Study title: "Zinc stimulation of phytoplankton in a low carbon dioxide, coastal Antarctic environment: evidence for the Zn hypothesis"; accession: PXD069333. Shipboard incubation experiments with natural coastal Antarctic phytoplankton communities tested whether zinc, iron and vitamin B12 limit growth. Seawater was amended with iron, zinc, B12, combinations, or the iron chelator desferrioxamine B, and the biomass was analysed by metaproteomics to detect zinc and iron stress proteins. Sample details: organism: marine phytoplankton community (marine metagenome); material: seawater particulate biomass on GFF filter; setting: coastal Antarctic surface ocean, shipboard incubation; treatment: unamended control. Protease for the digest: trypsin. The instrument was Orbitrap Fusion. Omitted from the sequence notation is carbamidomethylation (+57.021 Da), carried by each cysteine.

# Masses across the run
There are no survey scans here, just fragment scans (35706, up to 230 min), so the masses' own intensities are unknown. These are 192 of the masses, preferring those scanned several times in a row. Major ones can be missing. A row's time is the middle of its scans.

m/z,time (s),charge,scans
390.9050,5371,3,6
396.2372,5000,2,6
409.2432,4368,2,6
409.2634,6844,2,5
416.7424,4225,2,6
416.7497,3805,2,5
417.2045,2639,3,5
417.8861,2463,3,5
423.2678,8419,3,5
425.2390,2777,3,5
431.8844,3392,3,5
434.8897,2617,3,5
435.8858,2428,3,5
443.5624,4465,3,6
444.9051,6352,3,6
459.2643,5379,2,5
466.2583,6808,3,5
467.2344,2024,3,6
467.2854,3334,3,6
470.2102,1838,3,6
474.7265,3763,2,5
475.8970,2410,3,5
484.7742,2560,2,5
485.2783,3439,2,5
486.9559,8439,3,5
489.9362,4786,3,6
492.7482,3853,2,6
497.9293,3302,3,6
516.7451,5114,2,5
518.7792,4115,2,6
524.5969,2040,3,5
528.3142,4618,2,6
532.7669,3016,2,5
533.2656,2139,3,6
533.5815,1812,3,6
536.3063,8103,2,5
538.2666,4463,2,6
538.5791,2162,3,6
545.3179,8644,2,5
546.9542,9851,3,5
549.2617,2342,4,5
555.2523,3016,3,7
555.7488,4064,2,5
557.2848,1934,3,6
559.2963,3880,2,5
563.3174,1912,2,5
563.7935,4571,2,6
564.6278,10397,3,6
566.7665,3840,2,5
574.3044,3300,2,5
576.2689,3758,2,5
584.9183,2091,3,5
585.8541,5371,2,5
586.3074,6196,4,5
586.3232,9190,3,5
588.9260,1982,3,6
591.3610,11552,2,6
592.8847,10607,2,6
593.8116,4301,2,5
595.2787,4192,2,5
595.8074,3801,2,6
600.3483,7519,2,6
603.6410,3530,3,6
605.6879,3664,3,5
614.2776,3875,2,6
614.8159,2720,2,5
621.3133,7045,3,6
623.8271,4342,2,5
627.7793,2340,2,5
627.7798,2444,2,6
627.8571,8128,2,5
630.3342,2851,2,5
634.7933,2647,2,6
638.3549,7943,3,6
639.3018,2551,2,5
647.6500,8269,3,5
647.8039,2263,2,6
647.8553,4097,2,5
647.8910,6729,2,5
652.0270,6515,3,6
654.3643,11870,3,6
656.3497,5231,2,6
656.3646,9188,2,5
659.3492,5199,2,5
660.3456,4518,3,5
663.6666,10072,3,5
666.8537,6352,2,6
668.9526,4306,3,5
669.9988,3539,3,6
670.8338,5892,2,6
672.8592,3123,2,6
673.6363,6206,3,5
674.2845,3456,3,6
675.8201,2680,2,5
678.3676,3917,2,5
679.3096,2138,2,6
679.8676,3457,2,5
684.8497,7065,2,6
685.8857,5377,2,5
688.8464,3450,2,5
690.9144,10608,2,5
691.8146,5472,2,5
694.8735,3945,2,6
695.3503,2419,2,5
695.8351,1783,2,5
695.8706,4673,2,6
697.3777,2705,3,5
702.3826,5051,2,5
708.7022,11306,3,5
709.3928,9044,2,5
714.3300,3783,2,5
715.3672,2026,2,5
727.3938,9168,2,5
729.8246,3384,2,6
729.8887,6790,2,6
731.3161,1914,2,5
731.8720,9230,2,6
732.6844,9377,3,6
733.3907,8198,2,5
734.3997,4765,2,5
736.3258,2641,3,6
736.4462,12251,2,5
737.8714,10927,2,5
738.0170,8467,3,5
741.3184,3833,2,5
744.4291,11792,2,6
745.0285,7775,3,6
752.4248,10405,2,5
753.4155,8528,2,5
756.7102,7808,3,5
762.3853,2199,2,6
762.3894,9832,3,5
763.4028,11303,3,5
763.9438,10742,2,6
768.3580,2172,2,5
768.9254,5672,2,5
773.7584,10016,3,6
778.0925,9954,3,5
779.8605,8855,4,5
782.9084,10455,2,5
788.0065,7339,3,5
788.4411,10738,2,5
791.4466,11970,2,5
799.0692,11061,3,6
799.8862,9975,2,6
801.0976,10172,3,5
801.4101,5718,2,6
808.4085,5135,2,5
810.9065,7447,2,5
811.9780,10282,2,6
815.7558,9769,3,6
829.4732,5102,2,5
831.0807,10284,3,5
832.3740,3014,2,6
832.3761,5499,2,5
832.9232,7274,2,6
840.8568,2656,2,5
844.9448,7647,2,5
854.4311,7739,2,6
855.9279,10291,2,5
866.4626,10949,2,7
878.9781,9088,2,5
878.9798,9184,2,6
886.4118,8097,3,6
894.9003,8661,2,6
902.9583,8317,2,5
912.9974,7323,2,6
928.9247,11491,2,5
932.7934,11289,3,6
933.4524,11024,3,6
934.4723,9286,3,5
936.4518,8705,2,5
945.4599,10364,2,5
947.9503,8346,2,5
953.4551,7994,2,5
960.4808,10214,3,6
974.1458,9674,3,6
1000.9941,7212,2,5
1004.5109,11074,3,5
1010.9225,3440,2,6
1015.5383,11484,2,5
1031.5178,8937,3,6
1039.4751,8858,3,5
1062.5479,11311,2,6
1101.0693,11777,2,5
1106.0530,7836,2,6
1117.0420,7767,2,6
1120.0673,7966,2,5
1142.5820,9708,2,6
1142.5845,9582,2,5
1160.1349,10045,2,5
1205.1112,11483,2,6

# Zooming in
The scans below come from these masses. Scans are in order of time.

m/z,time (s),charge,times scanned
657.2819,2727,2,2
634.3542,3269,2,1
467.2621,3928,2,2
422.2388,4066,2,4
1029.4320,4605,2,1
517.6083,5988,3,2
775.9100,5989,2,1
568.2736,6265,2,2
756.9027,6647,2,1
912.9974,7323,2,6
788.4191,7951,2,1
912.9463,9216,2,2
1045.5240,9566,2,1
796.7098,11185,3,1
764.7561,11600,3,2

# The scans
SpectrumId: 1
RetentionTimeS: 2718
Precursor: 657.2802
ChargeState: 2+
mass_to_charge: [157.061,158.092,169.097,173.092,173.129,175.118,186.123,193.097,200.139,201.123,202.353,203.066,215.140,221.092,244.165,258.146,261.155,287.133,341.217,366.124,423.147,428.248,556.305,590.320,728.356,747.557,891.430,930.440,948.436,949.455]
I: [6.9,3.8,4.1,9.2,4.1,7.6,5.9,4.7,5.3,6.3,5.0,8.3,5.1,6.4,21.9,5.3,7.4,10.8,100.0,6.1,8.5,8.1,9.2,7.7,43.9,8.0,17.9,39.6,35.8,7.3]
Peak labels: 193.097 is internal YG-CO, 203.066 is b2, 221.092 is internal YG, 244.165 is y2, 341.217 is y3, 366.124 is b3, 423.147 is b4, 428.248 is y4, 556.305 is y6, 728.356 is y8, 891.430 is y9, 930.440 is y10-H2O, 948.436 is y10
ID: SDYGYGDAGSPPK
Estimated probability: 0.90

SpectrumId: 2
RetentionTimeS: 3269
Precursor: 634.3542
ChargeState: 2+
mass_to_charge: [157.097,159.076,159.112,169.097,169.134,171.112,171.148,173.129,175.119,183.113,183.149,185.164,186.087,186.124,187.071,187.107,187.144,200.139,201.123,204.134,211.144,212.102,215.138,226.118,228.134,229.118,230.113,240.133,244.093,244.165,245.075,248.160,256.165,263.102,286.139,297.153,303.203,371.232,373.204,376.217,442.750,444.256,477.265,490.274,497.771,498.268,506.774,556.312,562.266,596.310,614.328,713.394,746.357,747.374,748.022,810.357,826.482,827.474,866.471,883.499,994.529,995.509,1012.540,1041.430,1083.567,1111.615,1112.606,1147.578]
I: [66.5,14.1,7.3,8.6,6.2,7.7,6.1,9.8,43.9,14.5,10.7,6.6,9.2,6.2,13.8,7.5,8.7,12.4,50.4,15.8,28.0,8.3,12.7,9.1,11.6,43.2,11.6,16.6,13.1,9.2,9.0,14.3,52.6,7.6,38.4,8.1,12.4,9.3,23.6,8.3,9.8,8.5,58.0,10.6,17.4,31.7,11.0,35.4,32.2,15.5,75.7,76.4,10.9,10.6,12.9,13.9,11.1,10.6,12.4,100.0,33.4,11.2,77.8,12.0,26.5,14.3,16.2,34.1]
Peak labels: 157.097 is b2, 159.076 is internal EG-CO, 171.112 is internal GI, 187.071 is internal EG, 201.123 is internal VE-CO, 212.102 is internal TQ-H2O, 229.118 is internal VE, 230.113 is internal TQ, 248.160 is y2, 256.165 is b3, 286.139 is internal VEG, 376.217 is y3, 477.265 is y4, 497.771 is y9-H2O 2+, 506.774 is y9 2+, 556.312 is y10 2+, 596.310 is y5-H2O, 614.328 is y5, 713.394 is y6, 826.482 is y7, 866.471 is y8-NH3, 883.499 is y8, 994.529 is y9-H2O, 995.509 is y9-NH3, 1012.540 is y9, 1111.615 is y10
ID: GVVEGIVHTQTK
Estimated probability: 0.99

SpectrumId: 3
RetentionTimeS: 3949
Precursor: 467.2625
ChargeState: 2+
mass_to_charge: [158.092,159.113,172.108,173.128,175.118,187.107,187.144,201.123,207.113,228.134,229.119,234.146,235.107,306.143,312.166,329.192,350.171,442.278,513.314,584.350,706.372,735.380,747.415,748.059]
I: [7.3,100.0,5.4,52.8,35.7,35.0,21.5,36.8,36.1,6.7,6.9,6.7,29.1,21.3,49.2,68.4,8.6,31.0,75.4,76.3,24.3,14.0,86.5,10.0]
Peak labels: 158.092 is y1-NH3, 159.113 is a2, 175.118 is y1, 187.107 is b2, 207.113 is internal YA-CO, 235.107 is internal YA, 306.143 is internal YAA, 312.166 is y3-NH3, 329.192 is y3, 350.171 is b3, 442.278 is y4, 513.314 is y5, 584.350 is y6, 747.415 is y7
ID: SVYAAIPGR
Estimated probability: 0.99

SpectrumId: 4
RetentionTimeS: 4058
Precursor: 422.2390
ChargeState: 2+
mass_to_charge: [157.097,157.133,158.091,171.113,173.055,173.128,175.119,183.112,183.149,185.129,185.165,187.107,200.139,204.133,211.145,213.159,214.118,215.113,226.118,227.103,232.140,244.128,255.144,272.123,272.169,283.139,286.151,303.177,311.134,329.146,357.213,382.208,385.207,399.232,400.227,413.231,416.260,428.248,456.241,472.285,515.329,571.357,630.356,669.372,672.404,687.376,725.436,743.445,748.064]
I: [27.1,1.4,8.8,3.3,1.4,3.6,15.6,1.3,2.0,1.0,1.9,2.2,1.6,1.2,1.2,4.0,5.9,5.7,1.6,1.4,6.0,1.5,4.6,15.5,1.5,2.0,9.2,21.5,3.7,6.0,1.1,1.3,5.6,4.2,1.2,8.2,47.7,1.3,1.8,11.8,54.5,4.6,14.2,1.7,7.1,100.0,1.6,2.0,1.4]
Peak labels: 157.097 is b2, 157.133 is internal LA-CO, 158.091 is y1-NH3, 173.055 is internal GD, 175.119 is y1, 185.129 is internal LA, 185.165 is internal VL-CO, 213.159 is internal VL, 214.118 is b3, 215.113 is y2-NH3, 232.140 is y2, 272.123 is internal VGD, 286.151 is y3-NH3, 303.177 is y3, 311.134 is b4-H2O, 329.146 is b4, 385.207 is internal GDVL, 399.232 is y4-NH3, 413.231 is parent-H2O 2+, 416.260 is y4, 515.329 is y5, 630.356 is y6, 669.372 is y7-H2O, 687.376 is y7
ID: GVGDVLAGR
Estimated probability: 0.99

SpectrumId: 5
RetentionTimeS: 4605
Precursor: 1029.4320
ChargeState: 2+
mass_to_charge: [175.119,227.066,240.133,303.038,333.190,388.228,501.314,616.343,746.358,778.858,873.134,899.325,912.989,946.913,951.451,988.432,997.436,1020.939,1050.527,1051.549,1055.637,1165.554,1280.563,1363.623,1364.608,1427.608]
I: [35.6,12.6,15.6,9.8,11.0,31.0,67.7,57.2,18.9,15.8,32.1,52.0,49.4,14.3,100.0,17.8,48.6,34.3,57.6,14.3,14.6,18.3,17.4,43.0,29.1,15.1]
Peak labels: 175.119 is y1, 227.066 is b2-H2O, 388.228 is y4, 501.314 is y5, 616.343 is y6, 951.451 is y9, 997.436 is parent-CH4SO 2+, 1020.939 is parent-NH3 2+, 1050.527 is y10, 1165.554 is y11, 1280.563 is y12, 1427.608 is y13
ID: EDEEKM[Oxidation]DDVGYDDIGGVR
Estimated probability: 0.99

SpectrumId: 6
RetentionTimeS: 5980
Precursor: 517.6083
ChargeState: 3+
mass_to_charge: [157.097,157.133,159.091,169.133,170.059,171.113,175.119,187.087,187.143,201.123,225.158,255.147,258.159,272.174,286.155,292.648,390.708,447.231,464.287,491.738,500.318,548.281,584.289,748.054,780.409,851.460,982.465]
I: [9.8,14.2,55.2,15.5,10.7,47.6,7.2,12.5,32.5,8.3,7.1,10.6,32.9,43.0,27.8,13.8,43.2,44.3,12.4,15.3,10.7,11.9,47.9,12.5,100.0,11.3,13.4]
Peak labels: 159.091 is imm(W), 171.113 is b2, 175.119 is y1, 201.123 is internal IS, 258.159 is internal VW-CO, 286.155 is internal VW, 292.648 is y5 2+, 390.708 is y7 2+, 447.231 is y4, 491.738 is y9 2+, 548.281 is y10 2+, 584.289 is y5, 780.409 is y7, 982.465 is y9
ID: AVVWISDPVHGNTR
Estimated probability: 0.99

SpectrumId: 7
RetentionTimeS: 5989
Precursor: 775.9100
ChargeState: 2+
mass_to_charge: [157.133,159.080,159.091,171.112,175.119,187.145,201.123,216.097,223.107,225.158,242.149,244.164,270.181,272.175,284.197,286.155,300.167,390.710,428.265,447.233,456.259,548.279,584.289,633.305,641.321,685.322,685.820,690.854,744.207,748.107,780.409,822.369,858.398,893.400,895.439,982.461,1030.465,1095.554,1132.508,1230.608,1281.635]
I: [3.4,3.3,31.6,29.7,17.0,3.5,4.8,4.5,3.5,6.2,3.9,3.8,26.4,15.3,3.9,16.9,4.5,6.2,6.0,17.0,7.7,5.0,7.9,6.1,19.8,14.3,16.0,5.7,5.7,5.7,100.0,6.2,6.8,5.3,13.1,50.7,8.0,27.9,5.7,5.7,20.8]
The same neutral mass as scan 6, in a different charge state and at about the same time. Shared peaks include that scan's b2, y1, y4, y5, y7, y7 2+, y9 and y10 2+.
Peak labels: 159.091 is imm(W), 171.112 is b2, 175.119 is y1, 201.123 is internal IS, 216.097 is internal NT, 270.181 is b3, 286.155 is internal VW, 390.710 is y7 2+, 428.265 is a4, 447.233 is y4, 456.259 is b4, 548.279 is y10 2+, 584.289 is y5, 641.321 is y11 2+, 690.854 is y12 2+, 780.409 is y7, 895.439 is y8, 982.461 is y9, 1095.554 is y10, 1281.635 is y11
ID: AVVWISDPVHGNTR
Estimated probability: 0.99

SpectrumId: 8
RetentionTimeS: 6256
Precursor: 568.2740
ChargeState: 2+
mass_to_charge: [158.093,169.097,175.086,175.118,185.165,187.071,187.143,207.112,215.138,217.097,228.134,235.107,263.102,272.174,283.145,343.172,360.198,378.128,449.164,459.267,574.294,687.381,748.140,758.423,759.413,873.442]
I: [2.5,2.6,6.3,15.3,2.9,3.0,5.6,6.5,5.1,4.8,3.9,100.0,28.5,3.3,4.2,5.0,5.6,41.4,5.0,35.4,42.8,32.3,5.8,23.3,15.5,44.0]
Peak labels: 158.093 is y1-NH3, 175.118 is y1, 187.071 is internal DA, 235.107 is a2, 263.102 is b2, 343.172 is y3-NH3, 360.198 is y3, 378.128 is b3, 449.164 is b4, 459.267 is y4, 574.294 is y5, 687.381 is y6, 758.423 is y7, 873.442 is y8
ID: DFDALDVANR
Estimated probability: 0.99

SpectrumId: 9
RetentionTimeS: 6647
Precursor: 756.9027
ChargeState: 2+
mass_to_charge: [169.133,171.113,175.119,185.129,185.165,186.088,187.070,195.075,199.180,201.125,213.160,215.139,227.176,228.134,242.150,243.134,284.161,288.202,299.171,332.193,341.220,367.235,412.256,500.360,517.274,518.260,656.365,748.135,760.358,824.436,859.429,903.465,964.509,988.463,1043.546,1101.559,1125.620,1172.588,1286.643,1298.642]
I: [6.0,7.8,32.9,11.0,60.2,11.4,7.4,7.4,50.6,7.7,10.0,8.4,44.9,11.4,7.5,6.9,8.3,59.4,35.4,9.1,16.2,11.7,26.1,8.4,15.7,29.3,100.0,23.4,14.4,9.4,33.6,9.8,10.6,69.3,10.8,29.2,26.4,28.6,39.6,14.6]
Peak labels: 175.119 is y1, 185.129 is internal AL, 186.088 is internal NA, 199.180 is a2, 215.139 is internal LE-CO, 227.176 is b2, 228.134 is internal LN, 243.134 is internal LE, 288.202 is y2, 299.171 is internal LNA, 341.220 is b3, 412.256 is b4, 517.274 is y4, 760.358 is y6, 859.429 is y7, 988.463 is y8, 1101.559 is y9, 1172.588 is y10, 1286.643 is y11
ID: ILNALEVQDNDIR
Estimated probability: 0.99

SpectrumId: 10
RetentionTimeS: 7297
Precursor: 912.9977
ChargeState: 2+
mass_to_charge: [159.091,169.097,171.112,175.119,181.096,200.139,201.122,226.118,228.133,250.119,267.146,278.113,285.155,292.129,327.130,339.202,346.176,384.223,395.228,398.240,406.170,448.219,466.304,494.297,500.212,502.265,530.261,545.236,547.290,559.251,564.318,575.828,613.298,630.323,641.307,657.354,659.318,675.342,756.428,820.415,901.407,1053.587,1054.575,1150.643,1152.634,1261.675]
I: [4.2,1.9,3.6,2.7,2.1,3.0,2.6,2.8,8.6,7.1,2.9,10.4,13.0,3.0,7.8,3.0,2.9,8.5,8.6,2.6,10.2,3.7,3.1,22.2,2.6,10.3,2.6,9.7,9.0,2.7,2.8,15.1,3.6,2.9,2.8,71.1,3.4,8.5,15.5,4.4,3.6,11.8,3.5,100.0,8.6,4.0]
Peak labels: nothing assigned
ID: unidentified

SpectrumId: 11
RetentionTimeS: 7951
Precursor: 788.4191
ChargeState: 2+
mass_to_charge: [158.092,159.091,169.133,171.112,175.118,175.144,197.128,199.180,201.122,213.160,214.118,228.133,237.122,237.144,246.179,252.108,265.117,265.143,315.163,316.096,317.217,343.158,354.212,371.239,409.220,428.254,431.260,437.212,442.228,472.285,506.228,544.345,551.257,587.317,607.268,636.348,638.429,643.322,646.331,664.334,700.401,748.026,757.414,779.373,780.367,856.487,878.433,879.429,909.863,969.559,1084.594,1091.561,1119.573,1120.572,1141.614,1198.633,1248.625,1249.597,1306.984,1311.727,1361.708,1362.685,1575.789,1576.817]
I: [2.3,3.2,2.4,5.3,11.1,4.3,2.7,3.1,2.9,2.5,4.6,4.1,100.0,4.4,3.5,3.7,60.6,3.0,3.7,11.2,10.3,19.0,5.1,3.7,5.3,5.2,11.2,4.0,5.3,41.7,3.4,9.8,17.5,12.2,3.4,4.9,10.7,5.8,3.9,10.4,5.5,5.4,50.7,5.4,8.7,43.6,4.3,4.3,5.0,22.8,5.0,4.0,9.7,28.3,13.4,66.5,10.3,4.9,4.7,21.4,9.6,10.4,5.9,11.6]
Peak labels: nothing assigned
ID: no confident match

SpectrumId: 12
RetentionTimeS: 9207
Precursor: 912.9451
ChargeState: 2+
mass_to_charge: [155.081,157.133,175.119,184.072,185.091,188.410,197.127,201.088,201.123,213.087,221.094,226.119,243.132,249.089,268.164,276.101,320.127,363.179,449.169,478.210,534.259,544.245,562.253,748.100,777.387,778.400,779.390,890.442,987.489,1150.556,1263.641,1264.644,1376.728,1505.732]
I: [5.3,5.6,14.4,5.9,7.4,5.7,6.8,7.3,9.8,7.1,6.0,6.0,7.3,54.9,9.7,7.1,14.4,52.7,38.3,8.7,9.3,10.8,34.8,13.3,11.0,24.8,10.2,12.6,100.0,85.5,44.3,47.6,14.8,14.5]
Peak labels: 175.119 is y1, 185.091 is b2-CH4SO, 201.088 is internal AE, 221.094 is a2, 243.132 is internal EL, 249.089 is b2, 320.127 is b3, 363.179 is y3, 449.169 is b4, 534.259 is a5, 544.245 is b5-H2O, 562.253 is b5, 1150.556 is y10, 1263.641 is y11, 1264.644 is y11 iso1, 1376.728 is y12
ID: M[Oxidation]TAELINPIAIEQGMR and a sodium ion in place of a proton (+21.982 Da), position not fixed by the fragments
Estimated probability: 0.40

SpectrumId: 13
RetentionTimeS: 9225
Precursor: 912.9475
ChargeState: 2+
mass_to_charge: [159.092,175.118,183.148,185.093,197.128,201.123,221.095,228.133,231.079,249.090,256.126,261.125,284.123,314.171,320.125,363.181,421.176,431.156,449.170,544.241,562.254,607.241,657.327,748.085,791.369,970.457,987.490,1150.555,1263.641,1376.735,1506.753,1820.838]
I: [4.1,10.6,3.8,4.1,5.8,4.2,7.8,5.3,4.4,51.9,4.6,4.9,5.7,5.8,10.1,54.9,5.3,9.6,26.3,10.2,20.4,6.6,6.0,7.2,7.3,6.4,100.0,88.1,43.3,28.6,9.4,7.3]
Peak labels: 175.118 is y1, 185.093 is b2-CH4SO, 221.095 is a2, 228.133 is internal IN, 231.079 is b2-H2O, 249.090 is b2, 256.126 is b3-CH4SO, 314.171 is internal AEL, 320.125 is b3, 363.181 is y3, 421.176 is a4, 431.156 is b4-H2O, 449.170 is b4, 544.241 is b5-H2O, 562.254 is b5, 657.327 is b6-H2O, 1150.555 is y10, 1263.641 is y11, 1376.735 is y12
ID: M[Oxidation]TAELINPIAIEQGMR, carrying a sodium ion in place of a proton (+21.982 Da) at an undetermined site
Estimated probability: 0.40

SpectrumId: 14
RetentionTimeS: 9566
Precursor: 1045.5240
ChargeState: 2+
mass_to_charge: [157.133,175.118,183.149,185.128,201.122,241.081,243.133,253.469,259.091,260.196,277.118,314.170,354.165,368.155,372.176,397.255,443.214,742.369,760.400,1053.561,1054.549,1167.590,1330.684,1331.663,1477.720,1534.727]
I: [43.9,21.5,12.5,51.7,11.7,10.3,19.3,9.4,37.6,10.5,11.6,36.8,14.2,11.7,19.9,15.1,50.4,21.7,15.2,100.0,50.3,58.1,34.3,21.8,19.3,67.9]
Peak labels: 157.133 is a2, 185.128 is b2, 241.081 is internal EE-H2O, 243.133 is internal IE, 259.091 is internal EE, 260.196 is y2, 314.170 is b3, 354.165 is internal IEE-H2O, 368.155 is internal ETH, 372.176 is internal IEE, 397.255 is y3, 443.214 is b4, 742.369 is y6, 760.400 is b7, 1053.561 is y9, 1167.590 is y10, 1330.684 is y11, 1331.663 is b12-NH3, 1477.720 is y12, 1534.727 is y13
ID: AIEELGFYNPLTDETHLK
Estimated probability: 0.99

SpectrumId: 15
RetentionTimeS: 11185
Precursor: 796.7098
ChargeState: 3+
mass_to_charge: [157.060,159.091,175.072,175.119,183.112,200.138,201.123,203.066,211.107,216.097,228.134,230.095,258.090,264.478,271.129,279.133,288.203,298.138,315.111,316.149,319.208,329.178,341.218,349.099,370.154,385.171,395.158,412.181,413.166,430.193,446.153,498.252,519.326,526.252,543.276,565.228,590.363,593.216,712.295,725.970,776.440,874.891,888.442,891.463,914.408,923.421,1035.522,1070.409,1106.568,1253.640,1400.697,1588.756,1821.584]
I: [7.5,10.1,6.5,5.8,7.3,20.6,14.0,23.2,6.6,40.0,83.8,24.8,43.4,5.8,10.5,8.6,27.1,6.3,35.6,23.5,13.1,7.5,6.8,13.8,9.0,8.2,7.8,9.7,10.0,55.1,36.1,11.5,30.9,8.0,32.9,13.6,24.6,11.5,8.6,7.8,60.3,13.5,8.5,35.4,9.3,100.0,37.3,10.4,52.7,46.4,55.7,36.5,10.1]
Peak labels: 159.091 is imm(W), 175.072 is a2, 183.112 is internal SL-H2O, 200.138 is y3-NH3 2+, 201.123 is internal SL, 203.066 is b2, 228.134 is internal IN, 230.095 is internal PC-CO, 258.090 is internal PC, 298.138 is b3-H2O, 315.111 is internal PCG, 316.149 is b3, 341.218 is internal INL, 349.099 is internal CGM, 412.181 is b4-H2O, 413.166 is b4-NH3, 430.193 is b4, 446.153 is internal PCGM, 526.252 is b5-NH3, 543.276 is b5, 874.891 is y14 2+, 914.408 is y15-H2O 2+, 923.421 is y15 2+, 1035.522 is y8, 1106.568 is y9, 1253.640 is y10, 1400.697 is y11, 1588.756 is y13
ID: SDINLPCGMFFAQDW[Dioxidation]ASLRK
Estimated probability: 0.80

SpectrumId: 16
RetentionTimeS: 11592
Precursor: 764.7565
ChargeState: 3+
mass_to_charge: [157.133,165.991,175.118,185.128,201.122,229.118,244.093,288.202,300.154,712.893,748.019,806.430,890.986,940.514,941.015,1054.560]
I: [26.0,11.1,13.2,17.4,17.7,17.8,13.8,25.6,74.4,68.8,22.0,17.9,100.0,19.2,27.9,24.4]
Peak labels: 157.133 is a2, 175.118 is y1, 185.128 is b2, 201.122 is internal ID-CO, 229.118 is internal ID, 244.093 is internal DQ, 288.202 is y2, 300.154 is b3, 712.893 is y12 2+, 940.514 is y17 2+, 941.015 is y17 2+ iso1, 1054.560 is y19 2+
ID: AIDLVAVADQRPIEALEAELR
Estimated probability: 0.90

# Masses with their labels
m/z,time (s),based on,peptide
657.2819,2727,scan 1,SDYGYGDAGSPPK
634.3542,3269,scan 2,GVVEGIVHTQTK
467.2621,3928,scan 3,SVYAAIPGR
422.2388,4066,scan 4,GVGDVLAGR
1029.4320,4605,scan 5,EDEEKM[Oxidation]DDVGYDDIGGVR
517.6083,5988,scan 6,AVVWISDPVHGNTR
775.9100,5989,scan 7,AVVWISDPVHGNTR
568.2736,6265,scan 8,DFDALDVANR
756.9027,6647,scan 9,ILNALEVQDNDIR
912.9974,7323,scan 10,not assigned
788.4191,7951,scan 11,not assigned
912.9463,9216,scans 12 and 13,M[Oxidation]TAELINPIAIEQGMR + a sodium ion in place of a proton (+21.982 Da) (site open) (only a guess)
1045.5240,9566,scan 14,AIEELGFYNPLTDETHLK
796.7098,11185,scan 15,SDINLPCGMFFAQDW[Dioxidation]ASLRK (uncertain)
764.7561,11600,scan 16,AIDLVAVADQRPIEALEAELR